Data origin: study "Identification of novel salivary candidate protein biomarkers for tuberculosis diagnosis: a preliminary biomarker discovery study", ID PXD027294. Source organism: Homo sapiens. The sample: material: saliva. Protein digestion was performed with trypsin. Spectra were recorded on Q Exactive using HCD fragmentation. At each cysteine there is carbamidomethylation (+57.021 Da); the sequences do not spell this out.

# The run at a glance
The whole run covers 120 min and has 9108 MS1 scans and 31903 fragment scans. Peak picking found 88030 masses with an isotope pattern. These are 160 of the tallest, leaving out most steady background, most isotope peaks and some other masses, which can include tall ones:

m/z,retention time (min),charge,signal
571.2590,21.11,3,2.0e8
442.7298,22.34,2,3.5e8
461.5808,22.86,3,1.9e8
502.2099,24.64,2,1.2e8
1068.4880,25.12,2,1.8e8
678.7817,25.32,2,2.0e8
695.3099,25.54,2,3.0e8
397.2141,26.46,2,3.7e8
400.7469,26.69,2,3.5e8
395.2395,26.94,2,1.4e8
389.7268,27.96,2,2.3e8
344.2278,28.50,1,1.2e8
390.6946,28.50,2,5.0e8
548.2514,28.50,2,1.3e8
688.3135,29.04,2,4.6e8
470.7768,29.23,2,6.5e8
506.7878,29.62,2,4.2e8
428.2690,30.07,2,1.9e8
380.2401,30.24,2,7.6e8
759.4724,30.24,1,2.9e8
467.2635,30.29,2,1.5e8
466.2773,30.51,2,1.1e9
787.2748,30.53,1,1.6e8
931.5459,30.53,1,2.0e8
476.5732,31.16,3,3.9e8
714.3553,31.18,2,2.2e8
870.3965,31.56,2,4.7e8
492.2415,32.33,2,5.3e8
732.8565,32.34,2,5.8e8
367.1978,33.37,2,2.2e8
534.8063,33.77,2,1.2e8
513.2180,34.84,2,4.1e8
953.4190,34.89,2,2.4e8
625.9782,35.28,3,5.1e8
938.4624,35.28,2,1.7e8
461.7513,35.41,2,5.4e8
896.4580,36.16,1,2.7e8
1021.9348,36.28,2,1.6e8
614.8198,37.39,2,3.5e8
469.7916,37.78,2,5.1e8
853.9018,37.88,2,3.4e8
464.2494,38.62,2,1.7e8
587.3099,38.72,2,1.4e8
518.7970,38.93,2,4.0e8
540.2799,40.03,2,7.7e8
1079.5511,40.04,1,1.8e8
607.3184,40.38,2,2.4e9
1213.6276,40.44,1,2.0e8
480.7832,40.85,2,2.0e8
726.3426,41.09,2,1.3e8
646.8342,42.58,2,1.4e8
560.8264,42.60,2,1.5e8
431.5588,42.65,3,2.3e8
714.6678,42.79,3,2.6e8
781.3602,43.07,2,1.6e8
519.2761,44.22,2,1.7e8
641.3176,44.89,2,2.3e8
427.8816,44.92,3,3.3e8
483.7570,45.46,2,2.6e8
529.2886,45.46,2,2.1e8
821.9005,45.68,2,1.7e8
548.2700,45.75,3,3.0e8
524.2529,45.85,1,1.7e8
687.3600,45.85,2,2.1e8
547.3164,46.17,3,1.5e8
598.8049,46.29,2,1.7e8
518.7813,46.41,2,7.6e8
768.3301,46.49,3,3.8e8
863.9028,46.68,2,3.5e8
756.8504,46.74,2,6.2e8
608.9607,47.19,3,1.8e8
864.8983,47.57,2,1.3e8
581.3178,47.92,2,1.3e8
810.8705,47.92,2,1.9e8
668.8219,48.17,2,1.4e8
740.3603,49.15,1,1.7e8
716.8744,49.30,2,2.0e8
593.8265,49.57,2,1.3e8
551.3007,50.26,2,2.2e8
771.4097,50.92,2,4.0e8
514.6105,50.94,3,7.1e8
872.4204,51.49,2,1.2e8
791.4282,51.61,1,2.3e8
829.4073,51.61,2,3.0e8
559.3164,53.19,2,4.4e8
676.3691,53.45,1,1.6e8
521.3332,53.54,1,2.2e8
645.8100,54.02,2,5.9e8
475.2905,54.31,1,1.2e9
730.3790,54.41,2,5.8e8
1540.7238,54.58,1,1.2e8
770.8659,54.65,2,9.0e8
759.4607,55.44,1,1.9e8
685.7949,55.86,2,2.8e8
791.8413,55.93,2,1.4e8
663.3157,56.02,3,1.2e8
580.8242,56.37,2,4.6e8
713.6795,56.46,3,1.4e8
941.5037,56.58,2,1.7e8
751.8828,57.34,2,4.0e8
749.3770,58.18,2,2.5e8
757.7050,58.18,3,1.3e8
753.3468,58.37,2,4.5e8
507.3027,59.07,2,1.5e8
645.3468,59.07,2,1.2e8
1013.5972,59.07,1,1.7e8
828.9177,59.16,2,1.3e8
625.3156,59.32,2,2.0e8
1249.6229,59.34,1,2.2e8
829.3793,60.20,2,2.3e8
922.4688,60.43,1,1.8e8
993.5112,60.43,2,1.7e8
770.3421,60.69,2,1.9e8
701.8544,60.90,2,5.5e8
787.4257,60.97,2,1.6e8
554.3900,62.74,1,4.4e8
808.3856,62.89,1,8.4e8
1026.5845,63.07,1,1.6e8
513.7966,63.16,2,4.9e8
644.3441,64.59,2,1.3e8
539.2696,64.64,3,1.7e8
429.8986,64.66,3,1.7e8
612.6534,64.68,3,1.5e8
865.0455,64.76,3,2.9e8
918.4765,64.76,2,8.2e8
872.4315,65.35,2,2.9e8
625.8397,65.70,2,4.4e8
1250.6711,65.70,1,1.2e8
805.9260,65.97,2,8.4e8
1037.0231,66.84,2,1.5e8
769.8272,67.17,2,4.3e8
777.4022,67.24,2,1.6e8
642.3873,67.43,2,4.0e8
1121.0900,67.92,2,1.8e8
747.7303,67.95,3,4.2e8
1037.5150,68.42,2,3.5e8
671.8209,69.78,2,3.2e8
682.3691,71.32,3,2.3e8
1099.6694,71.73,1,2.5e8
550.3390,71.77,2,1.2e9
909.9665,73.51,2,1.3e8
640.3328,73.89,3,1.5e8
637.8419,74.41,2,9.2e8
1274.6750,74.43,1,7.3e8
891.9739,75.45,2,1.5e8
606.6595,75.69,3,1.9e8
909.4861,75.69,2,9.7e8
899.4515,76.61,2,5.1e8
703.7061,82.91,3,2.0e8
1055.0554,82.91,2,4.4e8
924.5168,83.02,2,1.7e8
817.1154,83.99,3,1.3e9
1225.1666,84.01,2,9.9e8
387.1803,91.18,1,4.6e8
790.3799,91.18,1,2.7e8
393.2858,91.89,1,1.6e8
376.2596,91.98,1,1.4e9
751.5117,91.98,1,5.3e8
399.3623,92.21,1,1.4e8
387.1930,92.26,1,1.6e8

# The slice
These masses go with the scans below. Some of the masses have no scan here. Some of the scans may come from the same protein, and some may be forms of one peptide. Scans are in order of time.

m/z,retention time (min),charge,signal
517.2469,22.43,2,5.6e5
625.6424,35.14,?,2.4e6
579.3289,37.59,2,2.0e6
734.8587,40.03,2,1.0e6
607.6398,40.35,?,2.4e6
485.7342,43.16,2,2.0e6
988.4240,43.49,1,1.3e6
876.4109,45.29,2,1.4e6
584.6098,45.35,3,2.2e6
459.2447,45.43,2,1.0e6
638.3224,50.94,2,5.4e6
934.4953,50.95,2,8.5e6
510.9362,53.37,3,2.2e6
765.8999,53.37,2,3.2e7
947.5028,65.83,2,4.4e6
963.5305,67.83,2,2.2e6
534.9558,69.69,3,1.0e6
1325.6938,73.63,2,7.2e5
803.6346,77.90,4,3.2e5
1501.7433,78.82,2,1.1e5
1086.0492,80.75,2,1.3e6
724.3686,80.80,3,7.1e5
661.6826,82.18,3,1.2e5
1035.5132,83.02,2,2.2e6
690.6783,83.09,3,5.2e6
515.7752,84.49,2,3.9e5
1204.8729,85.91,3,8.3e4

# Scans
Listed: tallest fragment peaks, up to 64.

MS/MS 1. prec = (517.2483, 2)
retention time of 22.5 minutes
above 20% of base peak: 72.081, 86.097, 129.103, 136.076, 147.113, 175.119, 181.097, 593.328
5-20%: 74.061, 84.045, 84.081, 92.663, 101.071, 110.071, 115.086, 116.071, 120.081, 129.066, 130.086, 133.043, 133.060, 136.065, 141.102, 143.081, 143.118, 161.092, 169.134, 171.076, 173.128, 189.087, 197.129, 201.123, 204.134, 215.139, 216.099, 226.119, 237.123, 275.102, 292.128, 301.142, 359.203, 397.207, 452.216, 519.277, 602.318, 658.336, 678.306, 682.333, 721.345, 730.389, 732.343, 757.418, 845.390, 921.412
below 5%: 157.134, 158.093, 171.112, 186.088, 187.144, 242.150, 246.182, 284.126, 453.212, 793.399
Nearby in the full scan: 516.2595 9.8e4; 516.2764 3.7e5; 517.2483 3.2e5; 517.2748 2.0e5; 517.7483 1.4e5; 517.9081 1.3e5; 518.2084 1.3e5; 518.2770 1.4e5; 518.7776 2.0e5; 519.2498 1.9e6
Peak assignments: imm(V) (72.081) | imm(T) (74.061) | imm(K-NH3) (84.081) | y1-H2O (129.103) | y1-NH3 (130.086) | imm(Y) (136.076) | y1 (147.113) | a2 (161.092) | b2-H2O (171.076) | b2 (189.087) | y2 (246.182) | y5 (519.277) | y6 (682.333)
Putative peptide: STYYADSVK
Certainty: 80%
From: Immunoglobulin heavy variable 3-23 (IGHV3-23, P01764) (or a close relative), if the peptide is right

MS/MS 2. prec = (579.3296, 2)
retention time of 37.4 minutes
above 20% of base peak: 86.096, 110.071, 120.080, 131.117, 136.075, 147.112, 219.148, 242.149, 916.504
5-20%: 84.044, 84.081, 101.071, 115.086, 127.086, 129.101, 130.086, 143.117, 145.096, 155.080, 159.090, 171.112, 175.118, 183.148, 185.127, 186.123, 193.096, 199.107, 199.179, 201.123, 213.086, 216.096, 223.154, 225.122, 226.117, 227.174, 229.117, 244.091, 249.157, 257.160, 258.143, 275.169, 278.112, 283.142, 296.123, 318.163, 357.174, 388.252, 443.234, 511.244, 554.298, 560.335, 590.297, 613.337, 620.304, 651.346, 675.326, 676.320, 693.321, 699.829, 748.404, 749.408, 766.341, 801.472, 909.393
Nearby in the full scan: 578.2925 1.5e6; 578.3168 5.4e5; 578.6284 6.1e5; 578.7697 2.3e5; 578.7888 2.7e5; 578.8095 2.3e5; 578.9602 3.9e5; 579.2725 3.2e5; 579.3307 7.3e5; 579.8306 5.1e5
Peak assignments: imm(Q-NH3) (84.044) | imm(K-NH3) (84.081) | imm(L/I) (86.096) | imm(Q) (101.071) | y1-H2O (129.101) | y1-NH3 (130.086) | y1 (147.112) | b2-NH3 (225.122) | b2 (242.149) | y2-H2O (257.160) | y2-NH3 (258.143) | y2 (275.169) | b3 (357.174) | y3 (388.252) | y5 (560.335) | y7 (801.472) | y8 (916.504)
Putative peptide: LQDLQTALQK
Certainty: 99%
From: Keratin, type II cytoskeletal 2 oral (KRT76, Q01546) (or a close relative), a common contaminant

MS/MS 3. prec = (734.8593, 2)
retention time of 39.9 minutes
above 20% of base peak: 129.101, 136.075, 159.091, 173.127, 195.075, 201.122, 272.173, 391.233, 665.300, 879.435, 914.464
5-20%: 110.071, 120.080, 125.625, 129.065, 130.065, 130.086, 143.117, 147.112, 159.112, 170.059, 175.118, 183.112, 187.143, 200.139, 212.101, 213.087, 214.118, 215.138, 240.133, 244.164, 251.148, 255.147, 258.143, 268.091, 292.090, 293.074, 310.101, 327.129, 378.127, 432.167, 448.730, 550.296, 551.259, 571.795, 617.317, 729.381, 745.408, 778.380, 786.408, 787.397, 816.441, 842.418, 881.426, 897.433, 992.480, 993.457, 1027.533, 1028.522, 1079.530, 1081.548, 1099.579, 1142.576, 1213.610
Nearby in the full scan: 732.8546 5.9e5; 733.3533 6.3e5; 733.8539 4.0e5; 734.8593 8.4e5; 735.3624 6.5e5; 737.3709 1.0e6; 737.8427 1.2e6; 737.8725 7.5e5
Peak assignments: none made
Putative peptide: unassigned

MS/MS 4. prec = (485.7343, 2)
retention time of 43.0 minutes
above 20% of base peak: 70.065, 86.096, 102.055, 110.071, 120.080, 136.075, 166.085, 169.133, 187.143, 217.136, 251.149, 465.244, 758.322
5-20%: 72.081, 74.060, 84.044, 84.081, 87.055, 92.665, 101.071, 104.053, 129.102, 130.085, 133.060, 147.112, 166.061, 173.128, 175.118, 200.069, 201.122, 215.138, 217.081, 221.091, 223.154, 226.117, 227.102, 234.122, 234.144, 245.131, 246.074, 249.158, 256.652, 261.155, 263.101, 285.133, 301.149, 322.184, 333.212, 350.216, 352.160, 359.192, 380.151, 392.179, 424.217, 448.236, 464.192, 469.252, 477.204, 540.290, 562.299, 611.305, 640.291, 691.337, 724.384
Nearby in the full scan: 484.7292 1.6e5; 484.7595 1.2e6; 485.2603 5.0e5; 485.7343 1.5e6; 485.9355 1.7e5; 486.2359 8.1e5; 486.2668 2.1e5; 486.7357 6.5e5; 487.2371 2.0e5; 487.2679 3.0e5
Peak assignments: imm(P) (70.065) | imm(V) (72.081) | imm(E-H2O) (84.044) | imm(L/I) (86.096) | imm(N) (87.055) | imm(E) (102.055) | imm(H) (110.071) | imm(F) (120.080) | y1 (166.085) | a2 (223.154) | PE internal (227.102) | b2 (251.149) | y2-NH3 (263.101) | b3 (350.216) | HVD internal (352.160) | b4 (465.244) | b5 (562.299) | b6 (691.337)
Putative peptide: LHVDPENF
Certainty: 98%
From: Hemoglobin subunit beta (HBB, P68871) (or a close relative)

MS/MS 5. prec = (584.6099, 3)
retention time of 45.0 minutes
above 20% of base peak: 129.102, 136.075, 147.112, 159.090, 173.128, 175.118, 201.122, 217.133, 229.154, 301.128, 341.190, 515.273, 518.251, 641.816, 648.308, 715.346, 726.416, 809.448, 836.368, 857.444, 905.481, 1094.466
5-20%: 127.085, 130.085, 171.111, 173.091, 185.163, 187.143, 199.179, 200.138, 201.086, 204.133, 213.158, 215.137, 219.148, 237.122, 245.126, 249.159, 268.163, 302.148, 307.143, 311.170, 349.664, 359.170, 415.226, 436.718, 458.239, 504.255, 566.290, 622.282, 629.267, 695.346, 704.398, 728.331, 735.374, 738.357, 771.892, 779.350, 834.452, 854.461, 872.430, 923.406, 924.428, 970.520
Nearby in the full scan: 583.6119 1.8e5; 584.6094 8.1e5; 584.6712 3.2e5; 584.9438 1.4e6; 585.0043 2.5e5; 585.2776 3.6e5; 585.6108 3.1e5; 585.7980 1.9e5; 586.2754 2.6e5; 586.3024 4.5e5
Peak assignments: y1-H2O (129.102) | y1-NH3 (130.085) | imm(Y) (136.075) | y1 (147.112) | a2 (173.128) | b2 (201.122) | y2 (204.133) | PFG internal (302.148) | y3 (341.190) | PFGG internal (359.170) | PFGGV internal (458.239) | y4 (504.255) | y6 (648.308) | y7 (779.350) | y8 (836.368) | y9 (923.406) | y11 (1094.466)
Putative peptide: SLPFGGVGNSGMGSYHGK
Certainty: 99%
From: Aldehyde dehydrogenase, dimeric NADP-preferring (ALDH3A1, P30838)

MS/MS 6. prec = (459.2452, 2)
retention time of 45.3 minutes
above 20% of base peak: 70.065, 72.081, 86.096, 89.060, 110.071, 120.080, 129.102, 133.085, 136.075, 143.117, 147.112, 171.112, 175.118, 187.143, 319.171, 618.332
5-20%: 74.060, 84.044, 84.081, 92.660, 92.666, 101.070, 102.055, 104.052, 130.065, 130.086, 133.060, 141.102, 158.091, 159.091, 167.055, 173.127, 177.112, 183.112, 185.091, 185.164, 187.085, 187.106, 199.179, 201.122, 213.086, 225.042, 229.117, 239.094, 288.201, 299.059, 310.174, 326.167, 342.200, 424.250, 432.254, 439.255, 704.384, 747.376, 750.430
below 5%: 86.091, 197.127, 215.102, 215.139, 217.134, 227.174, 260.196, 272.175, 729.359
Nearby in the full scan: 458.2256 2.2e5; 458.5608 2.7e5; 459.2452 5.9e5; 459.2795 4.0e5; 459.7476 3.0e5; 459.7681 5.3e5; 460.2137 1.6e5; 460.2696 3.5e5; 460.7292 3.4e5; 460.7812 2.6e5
Peak assignments: imm(E-H2O) (84.044) | imm(K-NH3) (84.081) | imm(L/I) (86.096) | imm(E) (102.055) | y1-H2O (129.102) | y1-NH3 (130.086) | a2 (143.117) | y1 (147.112) | imm(W) (159.091) | b2 (171.112) | y3 (432.254) | y4 (618.332) | y5-H2O (729.359) | y5 (747.376)
Putative peptide: GLEWK[Carbamyl]NK
Certainty: 90%
From: Ankyrin repeat domain-containing protein 30B (ANKRD30B, Q9BXX2)

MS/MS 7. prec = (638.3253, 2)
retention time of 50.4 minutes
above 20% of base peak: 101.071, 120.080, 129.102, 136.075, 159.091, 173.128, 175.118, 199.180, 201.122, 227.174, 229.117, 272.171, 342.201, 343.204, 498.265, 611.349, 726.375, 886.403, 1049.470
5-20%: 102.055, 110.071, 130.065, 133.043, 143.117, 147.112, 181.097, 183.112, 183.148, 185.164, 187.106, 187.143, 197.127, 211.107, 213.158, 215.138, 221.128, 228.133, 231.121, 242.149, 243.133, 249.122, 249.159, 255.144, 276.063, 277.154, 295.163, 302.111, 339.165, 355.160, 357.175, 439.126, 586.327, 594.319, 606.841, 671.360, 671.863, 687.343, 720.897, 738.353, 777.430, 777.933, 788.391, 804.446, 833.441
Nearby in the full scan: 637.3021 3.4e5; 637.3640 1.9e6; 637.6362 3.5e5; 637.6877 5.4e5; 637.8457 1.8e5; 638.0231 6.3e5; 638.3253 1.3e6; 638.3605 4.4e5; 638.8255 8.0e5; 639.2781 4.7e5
Peak assignments: imm(E) (102.055) | imm(C(cam)) (133.043) | imm(Y) (136.075) | y1 (175.118) | a2 (199.180) | b2 (227.174) | y2-NH3 (255.144) | y2 (272.171) | YCD internal (439.126) | y4 (498.265) | y5-NH3 (594.319) | y5 (611.349) | y6 (726.375) | y7 (886.403) | y8 (1049.470)
Putative peptide: LLYCDLPEPR
Certainty: 99%
From: Serotransferrin (TF, P02787)

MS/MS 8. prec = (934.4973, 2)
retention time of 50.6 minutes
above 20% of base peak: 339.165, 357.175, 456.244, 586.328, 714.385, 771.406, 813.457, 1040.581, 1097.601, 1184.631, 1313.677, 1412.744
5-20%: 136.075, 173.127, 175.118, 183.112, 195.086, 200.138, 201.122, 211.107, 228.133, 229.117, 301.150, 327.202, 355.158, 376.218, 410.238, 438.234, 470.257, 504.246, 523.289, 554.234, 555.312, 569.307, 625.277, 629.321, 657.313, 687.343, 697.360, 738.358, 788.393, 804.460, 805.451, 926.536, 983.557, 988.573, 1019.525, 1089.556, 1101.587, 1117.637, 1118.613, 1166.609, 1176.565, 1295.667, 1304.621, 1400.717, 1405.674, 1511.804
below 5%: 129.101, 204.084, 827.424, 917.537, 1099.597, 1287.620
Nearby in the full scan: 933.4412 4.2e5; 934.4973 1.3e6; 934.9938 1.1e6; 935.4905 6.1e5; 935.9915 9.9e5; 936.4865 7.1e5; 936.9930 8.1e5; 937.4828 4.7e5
Peak assignments: none made
Putative peptide: none found

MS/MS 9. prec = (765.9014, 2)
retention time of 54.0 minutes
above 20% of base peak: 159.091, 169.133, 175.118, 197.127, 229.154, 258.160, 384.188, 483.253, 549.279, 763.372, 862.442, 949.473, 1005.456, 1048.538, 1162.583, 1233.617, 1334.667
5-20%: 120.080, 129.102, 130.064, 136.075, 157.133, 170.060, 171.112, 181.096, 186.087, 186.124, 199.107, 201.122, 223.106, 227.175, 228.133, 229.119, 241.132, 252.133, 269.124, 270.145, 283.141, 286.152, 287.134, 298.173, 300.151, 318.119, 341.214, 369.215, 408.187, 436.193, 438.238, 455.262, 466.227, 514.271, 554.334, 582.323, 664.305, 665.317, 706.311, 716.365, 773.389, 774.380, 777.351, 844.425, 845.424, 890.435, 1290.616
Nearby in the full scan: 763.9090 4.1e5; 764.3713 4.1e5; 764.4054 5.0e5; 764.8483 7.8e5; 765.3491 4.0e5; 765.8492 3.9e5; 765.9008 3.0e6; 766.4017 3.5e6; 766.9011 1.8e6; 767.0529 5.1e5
Peak assignments: a2 (169.133) | PT-CO internal (171.112) | y1 (175.118) | PT-H2O internal (181.096) | AN internal (186.087) | b2 (197.127) | PT internal (199.107) | DL-CO internal (201.122) | DL internal (229.119) | PTA-H2O internal (252.133) | TAN-H2O internal (269.124) | PTA internal (270.145) | TAN internal (287.134) | b3 (298.173) | y2-NH3 (318.119) | a4 (341.214) | b4 (369.215) | PTAN internal (384.188) | y3 (436.193) | a5 (455.262) | b5-NH3 (466.227) | b5 (483.253) | y4 (549.279) | b6 (582.323) | y5 (664.305) | y13^2 (716.365) | y6 (763.372) | y7-H2O (844.425) | y7 (862.442) | y8 (949.473) | y9 (1048.538) | y10 (1162.583) | y11 (1233.617) | y12 (1334.667)
Putative peptide: VPTANVSVVDLTCR
Certainty: 99%
From: Glyceraldehyde-3-phosphate dehydrogenase (GAPDH, P04406)

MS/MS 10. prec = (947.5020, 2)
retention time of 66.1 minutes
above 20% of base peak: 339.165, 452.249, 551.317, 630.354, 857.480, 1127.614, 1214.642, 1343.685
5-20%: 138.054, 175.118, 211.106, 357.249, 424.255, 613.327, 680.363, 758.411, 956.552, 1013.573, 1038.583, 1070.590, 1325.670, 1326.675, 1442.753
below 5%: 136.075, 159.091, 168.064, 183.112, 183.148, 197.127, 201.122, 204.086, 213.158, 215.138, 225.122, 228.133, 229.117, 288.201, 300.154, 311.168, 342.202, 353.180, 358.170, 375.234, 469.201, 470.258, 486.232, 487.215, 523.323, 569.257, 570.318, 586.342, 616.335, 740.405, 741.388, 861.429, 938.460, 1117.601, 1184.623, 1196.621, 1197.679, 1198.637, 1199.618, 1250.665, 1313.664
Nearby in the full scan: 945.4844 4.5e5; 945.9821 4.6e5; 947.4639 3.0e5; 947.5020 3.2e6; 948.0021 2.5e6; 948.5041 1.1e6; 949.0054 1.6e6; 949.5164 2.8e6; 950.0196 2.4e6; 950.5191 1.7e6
Peak assignments: none made
Putative peptide: none found

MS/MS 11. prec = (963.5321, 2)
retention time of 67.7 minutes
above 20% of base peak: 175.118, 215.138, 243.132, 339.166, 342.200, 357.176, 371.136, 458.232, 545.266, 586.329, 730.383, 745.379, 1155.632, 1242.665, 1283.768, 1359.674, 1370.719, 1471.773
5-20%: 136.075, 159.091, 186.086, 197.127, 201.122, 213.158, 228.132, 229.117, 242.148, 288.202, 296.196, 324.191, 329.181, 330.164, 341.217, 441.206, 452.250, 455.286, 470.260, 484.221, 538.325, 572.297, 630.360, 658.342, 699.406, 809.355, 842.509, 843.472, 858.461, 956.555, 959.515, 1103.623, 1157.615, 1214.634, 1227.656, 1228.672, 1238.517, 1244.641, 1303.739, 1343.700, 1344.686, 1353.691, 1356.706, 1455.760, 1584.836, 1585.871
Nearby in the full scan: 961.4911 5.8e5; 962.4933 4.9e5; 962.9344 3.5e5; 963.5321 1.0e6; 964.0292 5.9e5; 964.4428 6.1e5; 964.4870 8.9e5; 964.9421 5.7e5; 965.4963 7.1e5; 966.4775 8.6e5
Peak assignments: y1 (175.118) | b2 (186.086) | y11^2 (658.342) | y7 (858.461) | b12 (1353.691) | y12 (1471.773) | y13 (1584.836)
Putative peptide: QGRLRPTVCGVEELRR
Certainty: 30%

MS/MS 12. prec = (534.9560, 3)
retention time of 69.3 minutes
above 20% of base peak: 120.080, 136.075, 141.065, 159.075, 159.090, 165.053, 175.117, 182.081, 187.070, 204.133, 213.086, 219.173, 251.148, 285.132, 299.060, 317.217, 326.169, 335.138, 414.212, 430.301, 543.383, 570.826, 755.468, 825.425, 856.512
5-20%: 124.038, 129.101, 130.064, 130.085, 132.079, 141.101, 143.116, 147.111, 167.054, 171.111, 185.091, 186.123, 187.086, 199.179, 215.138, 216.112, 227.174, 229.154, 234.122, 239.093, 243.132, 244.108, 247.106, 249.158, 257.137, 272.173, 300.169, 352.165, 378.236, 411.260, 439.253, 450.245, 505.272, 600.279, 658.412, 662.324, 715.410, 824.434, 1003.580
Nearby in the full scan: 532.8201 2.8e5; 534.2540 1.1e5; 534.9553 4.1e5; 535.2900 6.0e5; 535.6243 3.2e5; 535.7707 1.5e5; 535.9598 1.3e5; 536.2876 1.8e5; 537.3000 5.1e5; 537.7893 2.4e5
Peak assignments: imm(F) (120.080) | y1-H2O (129.101) | y1-NH3 (130.085) | imm(Y) (136.075) | y1 (147.111) | a2 (159.075) | y2-H2O (186.123) | b2 (187.070) | y2 (204.133) | y3 (317.217) | PDL internal (326.169) | y7^2 (378.236) | YIH internal (414.212) | y4 (430.301) | PDLL internal (439.253) | y5 (543.383) | y10^2 (570.826) | b5 (600.279) | y6 (658.412) | y7 (755.468) | y8 (856.512) | y9 (1003.580)
Putative peptide: GEYIHFTPDLLLGK
Certainty: 99%
From: Calcium-activated chloride channel regulator 4 (CLCA4, Q14CN2)

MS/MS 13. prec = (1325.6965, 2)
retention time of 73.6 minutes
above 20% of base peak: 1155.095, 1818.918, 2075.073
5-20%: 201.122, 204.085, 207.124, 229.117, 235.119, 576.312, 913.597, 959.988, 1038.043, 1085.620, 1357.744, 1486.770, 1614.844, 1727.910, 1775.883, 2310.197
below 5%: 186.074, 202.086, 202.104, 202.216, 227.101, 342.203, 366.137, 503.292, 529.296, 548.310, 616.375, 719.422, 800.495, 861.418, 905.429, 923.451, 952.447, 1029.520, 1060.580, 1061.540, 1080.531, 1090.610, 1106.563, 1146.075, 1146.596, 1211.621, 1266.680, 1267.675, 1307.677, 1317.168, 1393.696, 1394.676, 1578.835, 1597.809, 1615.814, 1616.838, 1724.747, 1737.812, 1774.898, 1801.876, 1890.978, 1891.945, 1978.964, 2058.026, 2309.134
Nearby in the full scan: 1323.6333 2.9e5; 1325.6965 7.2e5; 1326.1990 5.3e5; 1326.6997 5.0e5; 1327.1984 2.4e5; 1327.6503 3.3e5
Peak assignments: a2 (201.122) | PH-CO internal (207.124) | b2 (229.117) | PH internal (235.119) | b3 (342.203) | y4 (503.292) | b5 (576.312) | y5 (616.375) | y7 (800.495) | y8 (913.597) | b8 (923.451) | b18-H2O^2 (952.447) | y19-NH3^2 (1029.520) | y19^2 (1038.043) | y10 (1085.620) | y20^2 (1106.563) | y21-H2O^2 (1146.075) | b10-H2O (1146.596) | y21^2 (1155.095) | y22^2 (1211.621) | precursor-NH3^2 (1317.168) | y13 (1357.744) | y14 (1486.770) | y15-NH3 (1597.809) | y15 (1614.844) | y16 (1727.910) | b16 (1737.812) | y17 (1890.978) | y19-NH3 (2058.026) | y19 (2075.073)
Putative peptide: DIIPHPSYLQEGSQGDIALLQLSR
Certainty: 99%
From: Prostasin (PRSS8, Q16651)

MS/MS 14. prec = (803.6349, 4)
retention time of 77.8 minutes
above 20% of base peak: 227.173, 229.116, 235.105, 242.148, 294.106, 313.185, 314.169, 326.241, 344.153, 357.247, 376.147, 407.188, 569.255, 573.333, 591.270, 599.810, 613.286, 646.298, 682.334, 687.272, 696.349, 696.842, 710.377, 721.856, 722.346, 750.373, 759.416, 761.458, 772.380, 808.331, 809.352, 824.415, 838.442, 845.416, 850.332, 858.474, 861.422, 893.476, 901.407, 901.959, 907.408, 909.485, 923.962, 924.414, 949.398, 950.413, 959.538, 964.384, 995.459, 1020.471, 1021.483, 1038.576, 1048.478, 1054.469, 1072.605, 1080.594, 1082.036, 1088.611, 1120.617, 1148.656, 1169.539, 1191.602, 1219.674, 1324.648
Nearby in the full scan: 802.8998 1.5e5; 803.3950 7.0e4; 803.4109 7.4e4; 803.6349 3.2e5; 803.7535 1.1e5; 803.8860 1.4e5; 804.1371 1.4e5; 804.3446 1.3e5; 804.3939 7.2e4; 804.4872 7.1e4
Peak assignments: y6 (573.333) | b7 (687.272) | y14^2 (721.856) | y15^2 (772.380) | y9 (838.442) | b8 (850.332) | y10 (909.485) | y18^2 (923.962) | b9 (949.398) | a10 (1020.471) | a10 M+1 (1021.483) | b10 (1048.478)
Putative peptide: WGDAGAEYVVESTGVFTT[Formyl]M[Oxidation]EKAGAHLQGGAK
Certainty: 35%
From: Glyceraldehyde-3-phosphate dehydrogenase (GAPDH, P04406), if the peptide is right

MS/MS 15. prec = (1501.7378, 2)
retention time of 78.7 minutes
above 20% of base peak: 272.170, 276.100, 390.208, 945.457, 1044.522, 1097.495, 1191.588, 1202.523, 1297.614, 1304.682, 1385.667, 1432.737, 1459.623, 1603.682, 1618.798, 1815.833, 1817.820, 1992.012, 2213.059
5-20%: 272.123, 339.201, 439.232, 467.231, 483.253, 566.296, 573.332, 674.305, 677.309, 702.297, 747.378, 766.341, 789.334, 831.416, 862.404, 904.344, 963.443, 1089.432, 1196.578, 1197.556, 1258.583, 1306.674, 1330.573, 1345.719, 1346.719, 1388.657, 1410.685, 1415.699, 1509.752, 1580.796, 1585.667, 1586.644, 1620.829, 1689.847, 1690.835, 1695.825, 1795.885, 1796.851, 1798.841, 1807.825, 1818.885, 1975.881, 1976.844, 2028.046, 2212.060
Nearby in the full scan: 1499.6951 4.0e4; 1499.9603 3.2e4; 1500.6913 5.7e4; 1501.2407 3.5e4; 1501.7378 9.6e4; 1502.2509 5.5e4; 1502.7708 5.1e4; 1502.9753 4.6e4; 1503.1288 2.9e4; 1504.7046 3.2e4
Peak assignments: AEA internal (272.123) | y3 (390.208) | b6 (677.309) | y6 (766.341) | y9 (1097.495) | y10 (1196.578) | y11 (1297.614) | y12 (1410.685) | y13 (1509.752) | y14 (1580.796) | y15 (1695.825) | y16 (1796.851) | y20 (2213.059)
Putative peptide: EIAEAYLGYPVTN[Deamidated]AVITVPAYFNDSQR
Certainty: 35%
Close rivals: EIAEAYLGYPVTNAVITVPAYFNDSQR selected as M+1 (prob. 30%)
Either deamidation, or the instrument picked a heavier isotope.
From: Heat shock 70 kDa protein 1A (HSPA1A, P0DMV8), if the peptide is right

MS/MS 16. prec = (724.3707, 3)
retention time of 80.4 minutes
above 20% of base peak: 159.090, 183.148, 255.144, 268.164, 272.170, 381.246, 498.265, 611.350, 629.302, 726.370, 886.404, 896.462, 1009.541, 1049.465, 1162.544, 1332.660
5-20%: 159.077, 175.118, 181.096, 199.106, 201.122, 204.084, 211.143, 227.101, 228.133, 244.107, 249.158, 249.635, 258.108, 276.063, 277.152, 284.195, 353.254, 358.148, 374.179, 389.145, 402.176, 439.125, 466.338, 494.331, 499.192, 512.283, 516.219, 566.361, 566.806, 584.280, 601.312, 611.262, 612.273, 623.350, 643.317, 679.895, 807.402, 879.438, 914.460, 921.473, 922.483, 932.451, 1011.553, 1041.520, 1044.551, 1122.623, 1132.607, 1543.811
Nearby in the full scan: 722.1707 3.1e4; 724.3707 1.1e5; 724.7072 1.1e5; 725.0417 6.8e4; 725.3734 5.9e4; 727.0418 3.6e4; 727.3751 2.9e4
Relative to scan 7, the neutral mass is about 895.45 Da heavier. The peaks in common include that scan's y1, y2, y4, y5, y7 and y8. Moved by the same mass: that scan's b2 to 1122.623 (b11 here).
Peak assignments: b2 (159.077) | imm(W) (159.090) | y1 (175.118) | IP-CO internal (183.148) | PE-CO internal (199.106) | IP internal (211.143) | PE internal (227.101) | NI internal (228.133) | GW internal (244.107) | LY-CO internal (249.158) | y4^2 (249.635) | y2-NH3 (255.144) | PIG internal (268.164) | y2 (272.170) | CD internal (276.063) | LY internal (277.152) | IGL internal (284.195) | GWN internal (358.148) | a4 (374.179) | IPIG internal (381.246) | CDL internal (389.145) | b4 (402.176) | YCD internal (439.125) | PIGLL internal (494.331) | y4 (498.265) | b5-NH3 (499.192) | b5 (516.219) | y5 (611.350) | b6-NH3 (612.273) | b6 (629.302) | b9-NH3 (879.438) | y7 (886.404) | b9 (896.462) | b10 (1009.541) | y8 (1049.465) | b11 (1122.623) | y9 (1162.544) | y11 (1332.660)
Putative peptide: SAGWNIPIGLLYCDLPEPR
Certainty: 99%
From: Serotransferrin (TF, P02787)

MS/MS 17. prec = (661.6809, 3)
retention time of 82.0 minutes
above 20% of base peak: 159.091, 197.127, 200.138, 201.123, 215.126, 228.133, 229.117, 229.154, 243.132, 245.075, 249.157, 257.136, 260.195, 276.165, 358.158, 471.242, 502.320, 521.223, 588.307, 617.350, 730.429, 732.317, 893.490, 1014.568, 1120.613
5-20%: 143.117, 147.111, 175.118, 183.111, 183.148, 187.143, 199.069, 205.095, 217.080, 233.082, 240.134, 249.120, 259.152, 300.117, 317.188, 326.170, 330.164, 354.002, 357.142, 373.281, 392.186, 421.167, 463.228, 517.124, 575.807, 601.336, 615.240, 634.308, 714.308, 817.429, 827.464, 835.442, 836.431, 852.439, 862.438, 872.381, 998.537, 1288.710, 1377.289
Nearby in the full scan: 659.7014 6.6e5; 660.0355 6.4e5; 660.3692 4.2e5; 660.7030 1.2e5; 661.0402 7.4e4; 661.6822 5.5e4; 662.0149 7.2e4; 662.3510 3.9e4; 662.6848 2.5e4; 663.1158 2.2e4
Peak assignments: y1 (147.111) | y3^2 (187.143) | a2 (201.123) | b2 (229.117) | y2 (260.195) | DTL internal (330.164) | LDE internal (358.158) | y3 (373.281) | FGTD internal (421.167) | LDEL internal (471.242) | y4 (502.320) | YLDE internal (521.223) | y5 (617.350) | y6 (730.429) | b7-H2O (732.317) | y7 (893.490) | y9 (1120.613)
Putative peptide: VEFGTDTLNIYLDELIK
Certainty: 99%
From: Alpha-2-macroglobulin-like protein 1 (A2ML1, A8K2U0)

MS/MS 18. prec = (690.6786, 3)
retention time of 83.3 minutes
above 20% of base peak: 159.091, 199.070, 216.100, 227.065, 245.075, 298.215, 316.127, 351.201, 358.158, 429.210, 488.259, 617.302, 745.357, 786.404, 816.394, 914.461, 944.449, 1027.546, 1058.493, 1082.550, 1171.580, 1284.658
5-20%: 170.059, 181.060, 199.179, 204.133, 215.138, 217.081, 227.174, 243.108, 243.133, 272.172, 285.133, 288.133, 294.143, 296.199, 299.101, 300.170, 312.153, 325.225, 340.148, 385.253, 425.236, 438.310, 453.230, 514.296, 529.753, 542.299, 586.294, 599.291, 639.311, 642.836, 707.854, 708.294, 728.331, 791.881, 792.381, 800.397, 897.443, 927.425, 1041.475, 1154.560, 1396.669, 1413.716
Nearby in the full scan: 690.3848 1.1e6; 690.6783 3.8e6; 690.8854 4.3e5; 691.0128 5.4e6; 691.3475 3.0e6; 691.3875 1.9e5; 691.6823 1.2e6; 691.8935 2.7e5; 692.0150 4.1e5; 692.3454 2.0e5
Peak assignments: imm(W) (159.091) | LI-CO internal (199.179) | y2 (204.133) | EL-CO internal (215.138) | a2 (217.081) | b2-H2O (227.065) | LI internal (227.174) | NQ internal (243.108) | EL internal (243.133) | b2 (245.075) | IW-CO internal (272.172) | HF internal (285.133) | WE-CO internal (288.133) | IW internal (300.170) | WE internal (316.127) | b3-H2O (340.148) | y3 (351.201) | b3 (358.158) | IWE internal (429.210) | b4-H2O (453.230) | y4 (488.259) | y9^2 (529.753) | y10^2 (586.294) | y5-H2O (599.291) | y5 (617.302) | b5-H2O (639.311) | y11^2 (642.836) | y6-NH3 (728.331) | y6 (745.357) | y13-NH3^2 (791.881) | y13-NH3^2 M+1 (792.381) | y13^2 (800.397) | y7 (816.394) | y8-NH3 (927.425) | y8 (944.449) | y9-NH3 (1041.475) | y9 (1058.493) | y10-NH3 (1154.560) | y10 (1171.580) | y11 (1284.658) | y12-NH3 (1396.669) | y12 (1413.716)
Putative peptide: EDLIWELLNQAQEHFGK
Certainty: 99%
From: Serotransferrin (TF, P02787)

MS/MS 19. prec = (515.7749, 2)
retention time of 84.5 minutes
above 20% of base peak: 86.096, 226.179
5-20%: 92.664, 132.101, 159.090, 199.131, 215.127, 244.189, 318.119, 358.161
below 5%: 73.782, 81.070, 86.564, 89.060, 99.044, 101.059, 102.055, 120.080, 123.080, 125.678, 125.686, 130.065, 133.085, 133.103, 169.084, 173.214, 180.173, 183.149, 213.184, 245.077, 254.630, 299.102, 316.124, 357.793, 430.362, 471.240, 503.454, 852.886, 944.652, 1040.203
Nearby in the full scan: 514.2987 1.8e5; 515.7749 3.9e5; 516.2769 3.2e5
Peak assignments: imm(L/I) (86.096) | a1 (102.055) | y1 (132.101) | imm(W) (159.090) | b2 (245.077) | b3 (358.161) | b4 (471.240)
Putative peptide: EDLIWELL
Certainty: 45%
From: Serotransferrin (TF, P02787), if the peptide is right

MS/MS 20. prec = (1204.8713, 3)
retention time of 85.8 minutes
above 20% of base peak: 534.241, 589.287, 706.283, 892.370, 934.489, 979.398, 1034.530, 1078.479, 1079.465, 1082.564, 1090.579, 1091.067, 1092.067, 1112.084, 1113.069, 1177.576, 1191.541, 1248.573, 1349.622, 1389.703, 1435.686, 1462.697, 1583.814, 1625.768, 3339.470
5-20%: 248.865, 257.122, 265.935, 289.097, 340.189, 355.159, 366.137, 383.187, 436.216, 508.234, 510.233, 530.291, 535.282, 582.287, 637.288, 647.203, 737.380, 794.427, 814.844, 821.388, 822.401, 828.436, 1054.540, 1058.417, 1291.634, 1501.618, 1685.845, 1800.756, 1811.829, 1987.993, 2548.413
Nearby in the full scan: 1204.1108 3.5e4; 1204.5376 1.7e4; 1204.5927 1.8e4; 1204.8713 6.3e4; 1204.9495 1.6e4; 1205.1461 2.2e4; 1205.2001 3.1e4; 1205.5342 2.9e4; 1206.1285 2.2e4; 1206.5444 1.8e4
Peak assignments: CQ internal (289.097) | y5 (534.241) | b6 (647.203) | y7 (706.283) | y8 (892.370) | y9 (979.398) | b11 (1058.417) | y10 (1078.479) | y11 (1191.541) | y12 (1248.573) | y13 (1349.622) | y14 (1462.697) | b15 (1501.618) | y15 (1625.768) | b18 (1800.756) | y16 (1811.829)
Putative peptide: DACQGDSGGPLSCPVEGLWYLTGIVSWGDACGAR selected as M+1
Certainty: 90%
From: Prostasin (PRSS8, Q16651)

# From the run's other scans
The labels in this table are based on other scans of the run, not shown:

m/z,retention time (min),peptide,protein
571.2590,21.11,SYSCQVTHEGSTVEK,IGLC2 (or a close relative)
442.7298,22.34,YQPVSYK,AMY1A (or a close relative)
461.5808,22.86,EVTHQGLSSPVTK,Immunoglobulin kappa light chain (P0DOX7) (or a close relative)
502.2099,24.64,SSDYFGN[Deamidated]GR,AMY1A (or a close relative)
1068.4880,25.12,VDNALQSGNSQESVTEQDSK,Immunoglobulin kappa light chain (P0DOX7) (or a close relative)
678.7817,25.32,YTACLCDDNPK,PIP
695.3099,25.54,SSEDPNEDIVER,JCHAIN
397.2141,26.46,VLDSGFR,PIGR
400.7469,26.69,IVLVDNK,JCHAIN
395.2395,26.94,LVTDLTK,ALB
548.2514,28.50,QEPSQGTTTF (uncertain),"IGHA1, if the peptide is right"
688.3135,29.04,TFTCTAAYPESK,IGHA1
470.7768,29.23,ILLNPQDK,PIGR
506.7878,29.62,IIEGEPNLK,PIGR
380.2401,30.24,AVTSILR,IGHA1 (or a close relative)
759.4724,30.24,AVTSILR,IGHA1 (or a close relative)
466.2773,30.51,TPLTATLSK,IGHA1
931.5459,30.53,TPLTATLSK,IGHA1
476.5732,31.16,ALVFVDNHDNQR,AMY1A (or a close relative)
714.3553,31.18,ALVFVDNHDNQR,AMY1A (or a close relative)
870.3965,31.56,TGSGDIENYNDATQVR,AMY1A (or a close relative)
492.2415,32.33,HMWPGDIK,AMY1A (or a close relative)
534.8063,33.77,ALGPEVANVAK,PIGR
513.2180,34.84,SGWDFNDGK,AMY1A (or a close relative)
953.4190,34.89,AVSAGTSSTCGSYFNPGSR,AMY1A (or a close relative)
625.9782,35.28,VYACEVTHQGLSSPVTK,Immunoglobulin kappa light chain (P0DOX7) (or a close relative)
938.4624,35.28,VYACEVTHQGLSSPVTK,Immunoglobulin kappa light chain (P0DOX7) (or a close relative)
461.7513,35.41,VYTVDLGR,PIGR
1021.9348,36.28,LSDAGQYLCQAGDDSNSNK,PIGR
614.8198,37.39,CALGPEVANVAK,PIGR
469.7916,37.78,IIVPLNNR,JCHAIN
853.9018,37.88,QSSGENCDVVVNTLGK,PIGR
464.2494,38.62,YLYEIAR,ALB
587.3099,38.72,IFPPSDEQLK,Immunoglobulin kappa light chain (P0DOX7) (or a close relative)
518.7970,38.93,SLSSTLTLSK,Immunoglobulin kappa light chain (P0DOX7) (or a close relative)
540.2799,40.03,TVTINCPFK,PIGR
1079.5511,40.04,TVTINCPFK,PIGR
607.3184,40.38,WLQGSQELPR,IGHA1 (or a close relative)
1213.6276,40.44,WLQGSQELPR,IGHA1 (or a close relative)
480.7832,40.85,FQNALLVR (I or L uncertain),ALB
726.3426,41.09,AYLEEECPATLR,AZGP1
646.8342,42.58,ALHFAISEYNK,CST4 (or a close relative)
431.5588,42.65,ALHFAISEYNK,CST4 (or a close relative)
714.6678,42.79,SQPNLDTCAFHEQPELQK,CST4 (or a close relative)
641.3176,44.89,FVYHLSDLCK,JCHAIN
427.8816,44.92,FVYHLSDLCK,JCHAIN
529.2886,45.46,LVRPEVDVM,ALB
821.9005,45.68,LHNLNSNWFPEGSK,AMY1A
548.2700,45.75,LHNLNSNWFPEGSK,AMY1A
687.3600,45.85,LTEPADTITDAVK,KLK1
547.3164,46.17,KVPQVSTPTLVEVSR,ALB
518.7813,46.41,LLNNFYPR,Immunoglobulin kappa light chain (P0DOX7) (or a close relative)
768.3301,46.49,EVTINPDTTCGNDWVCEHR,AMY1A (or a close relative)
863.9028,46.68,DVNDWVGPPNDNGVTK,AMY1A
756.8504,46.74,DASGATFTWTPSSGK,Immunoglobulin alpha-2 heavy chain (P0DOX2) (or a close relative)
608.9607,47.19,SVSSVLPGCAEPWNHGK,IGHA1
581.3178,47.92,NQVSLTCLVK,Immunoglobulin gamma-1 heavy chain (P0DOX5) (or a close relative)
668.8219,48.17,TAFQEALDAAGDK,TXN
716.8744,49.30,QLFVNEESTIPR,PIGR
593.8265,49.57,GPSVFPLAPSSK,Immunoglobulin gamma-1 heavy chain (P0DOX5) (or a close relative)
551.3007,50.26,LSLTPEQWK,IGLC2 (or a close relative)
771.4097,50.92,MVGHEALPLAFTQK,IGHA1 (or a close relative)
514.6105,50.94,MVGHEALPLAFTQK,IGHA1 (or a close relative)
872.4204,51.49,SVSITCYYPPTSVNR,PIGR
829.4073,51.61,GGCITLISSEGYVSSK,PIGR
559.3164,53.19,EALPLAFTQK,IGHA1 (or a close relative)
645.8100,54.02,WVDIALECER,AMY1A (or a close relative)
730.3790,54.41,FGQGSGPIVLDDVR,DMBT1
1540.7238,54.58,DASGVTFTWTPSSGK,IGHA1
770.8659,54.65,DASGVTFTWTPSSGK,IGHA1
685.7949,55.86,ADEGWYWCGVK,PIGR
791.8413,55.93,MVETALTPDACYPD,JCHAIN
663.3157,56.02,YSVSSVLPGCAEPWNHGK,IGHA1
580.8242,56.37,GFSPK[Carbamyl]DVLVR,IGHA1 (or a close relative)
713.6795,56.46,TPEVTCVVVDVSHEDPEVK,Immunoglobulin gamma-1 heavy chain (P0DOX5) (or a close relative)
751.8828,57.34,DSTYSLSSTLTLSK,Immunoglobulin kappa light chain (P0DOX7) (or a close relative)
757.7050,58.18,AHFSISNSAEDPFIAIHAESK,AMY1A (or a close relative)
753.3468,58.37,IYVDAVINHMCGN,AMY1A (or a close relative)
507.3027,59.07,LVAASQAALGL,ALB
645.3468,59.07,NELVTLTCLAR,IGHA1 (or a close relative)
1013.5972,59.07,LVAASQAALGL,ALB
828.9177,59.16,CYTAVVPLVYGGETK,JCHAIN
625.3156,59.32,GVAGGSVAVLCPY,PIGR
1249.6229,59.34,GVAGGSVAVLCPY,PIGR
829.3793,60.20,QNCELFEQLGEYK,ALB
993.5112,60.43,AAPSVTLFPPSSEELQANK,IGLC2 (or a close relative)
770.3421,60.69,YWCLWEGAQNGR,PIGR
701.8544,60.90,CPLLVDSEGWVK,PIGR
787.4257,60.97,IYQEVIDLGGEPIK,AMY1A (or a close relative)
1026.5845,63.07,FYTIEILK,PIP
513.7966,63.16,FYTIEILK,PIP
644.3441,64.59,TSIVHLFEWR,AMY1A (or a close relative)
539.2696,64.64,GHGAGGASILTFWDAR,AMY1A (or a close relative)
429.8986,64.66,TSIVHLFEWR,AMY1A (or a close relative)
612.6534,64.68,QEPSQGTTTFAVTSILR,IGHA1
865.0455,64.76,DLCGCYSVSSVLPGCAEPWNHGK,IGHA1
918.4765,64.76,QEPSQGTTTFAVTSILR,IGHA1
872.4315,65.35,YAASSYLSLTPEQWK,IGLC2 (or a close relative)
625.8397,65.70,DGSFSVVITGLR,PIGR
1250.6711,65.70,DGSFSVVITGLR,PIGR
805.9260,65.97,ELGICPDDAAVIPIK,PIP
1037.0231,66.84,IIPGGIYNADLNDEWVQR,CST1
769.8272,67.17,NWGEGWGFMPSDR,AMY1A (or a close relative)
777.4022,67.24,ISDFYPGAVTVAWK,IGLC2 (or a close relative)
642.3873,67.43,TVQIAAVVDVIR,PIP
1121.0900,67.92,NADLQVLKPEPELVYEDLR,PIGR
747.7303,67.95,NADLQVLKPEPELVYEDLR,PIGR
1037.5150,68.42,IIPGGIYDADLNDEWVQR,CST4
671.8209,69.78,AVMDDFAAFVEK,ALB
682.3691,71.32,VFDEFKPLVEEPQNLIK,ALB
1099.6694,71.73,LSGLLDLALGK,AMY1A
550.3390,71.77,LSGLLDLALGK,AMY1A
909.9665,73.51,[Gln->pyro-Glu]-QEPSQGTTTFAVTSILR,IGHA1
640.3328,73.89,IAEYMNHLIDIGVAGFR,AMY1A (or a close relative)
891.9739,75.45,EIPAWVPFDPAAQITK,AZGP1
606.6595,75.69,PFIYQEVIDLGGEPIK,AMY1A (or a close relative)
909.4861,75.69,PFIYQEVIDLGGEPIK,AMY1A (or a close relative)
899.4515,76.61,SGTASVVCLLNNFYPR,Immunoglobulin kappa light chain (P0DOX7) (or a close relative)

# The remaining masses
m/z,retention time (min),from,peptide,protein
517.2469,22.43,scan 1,STYYADSVK (uncertain),"IGHV3-23 (or a close relative), if the peptide is right"
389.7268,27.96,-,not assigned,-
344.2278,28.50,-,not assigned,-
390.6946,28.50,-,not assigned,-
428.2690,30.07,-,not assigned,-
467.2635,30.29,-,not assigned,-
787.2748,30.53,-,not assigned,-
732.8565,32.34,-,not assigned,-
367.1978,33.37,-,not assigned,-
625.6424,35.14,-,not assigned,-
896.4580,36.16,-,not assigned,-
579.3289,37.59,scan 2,LQDLQTALQK,"KRT76 (or a close relative), a contaminant"
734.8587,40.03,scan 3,not assigned,-
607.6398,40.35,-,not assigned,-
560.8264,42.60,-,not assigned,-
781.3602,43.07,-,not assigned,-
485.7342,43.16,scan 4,LHVDPENF,HBB (or a close relative)
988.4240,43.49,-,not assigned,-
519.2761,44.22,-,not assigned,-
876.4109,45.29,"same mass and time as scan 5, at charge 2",SLPFGGVGNSGMGSYHGK,ALDH3A1
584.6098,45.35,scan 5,SLPFGGVGNSGMGSYHGK,ALDH3A1
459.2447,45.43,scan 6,GLEWK[Carbamyl]NK,ANKRD30B
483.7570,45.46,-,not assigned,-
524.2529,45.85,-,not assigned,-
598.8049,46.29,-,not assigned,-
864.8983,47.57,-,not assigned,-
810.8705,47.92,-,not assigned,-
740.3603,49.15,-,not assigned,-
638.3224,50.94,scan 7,LLYCDLPEPR,TF
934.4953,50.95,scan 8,not assigned,-
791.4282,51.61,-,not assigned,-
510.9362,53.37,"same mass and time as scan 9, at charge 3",VPTANVSVVDLTCR,GAPDH
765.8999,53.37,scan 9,VPTANVSVVDLTCR,GAPDH
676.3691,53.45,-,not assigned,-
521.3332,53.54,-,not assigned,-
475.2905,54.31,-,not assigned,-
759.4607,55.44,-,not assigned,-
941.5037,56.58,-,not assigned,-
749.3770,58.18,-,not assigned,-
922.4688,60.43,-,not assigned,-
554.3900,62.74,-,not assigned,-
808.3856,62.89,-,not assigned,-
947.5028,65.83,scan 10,not assigned,-
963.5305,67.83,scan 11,QGRLRPTVCGVEELRR (only a guess),-
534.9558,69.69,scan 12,GEYIHFTPDLLLGK,CLCA4
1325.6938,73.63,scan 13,DIIPHPSYLQEGSQGDIALLQLSR,PRSS8
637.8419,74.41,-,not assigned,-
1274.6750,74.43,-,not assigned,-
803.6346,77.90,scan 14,WGDAGAEYVVESTGVFTT[Formyl]M[Oxidation]EKAGAHLQGGAK (only a guess),"GAPDH, if the peptide is right"
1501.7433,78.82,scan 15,EIAEAYLGYPVTN[Deamidated]AVITVPAYFNDSQR (only a guess),"HSPA1A, if the peptide is right"
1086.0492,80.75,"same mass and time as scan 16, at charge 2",SAGWNIPIGLLYCDLPEPR,TF
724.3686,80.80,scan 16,SAGWNIPIGLLYCDLPEPR,TF
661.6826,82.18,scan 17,VEFGTDTLNIYLDELIK,A2ML1
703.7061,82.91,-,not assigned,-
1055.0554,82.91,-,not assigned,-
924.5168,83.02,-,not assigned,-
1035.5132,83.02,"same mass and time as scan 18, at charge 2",EDLIWELLNQAQEHFGK,TF
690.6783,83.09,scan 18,EDLIWELLNQAQEHFGK,TF
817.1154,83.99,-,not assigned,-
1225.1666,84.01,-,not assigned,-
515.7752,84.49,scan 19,EDLIWELL (only a guess),"TF, if the peptide is right"
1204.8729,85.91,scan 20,DACQGDSGGPLSCPVEGLWYLTGIVSWGDACGAR selected as M+1,PRSS8
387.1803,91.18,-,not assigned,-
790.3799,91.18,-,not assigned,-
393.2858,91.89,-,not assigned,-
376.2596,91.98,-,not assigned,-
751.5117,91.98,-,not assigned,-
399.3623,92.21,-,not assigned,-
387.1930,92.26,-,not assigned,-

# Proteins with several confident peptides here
- Scans 7, 16 and 18: 3 peptides of Serotransferrin (TF, P02787). These scans cover residues 144-162 and 279-295 of its 698 residues. Scan 19 may belong here too.
- Scans 13 and 20: 2 peptides of Prostasin (PRSS8, Q16651). These scans cover residues 119-142 and 232-265 of its 343 residues.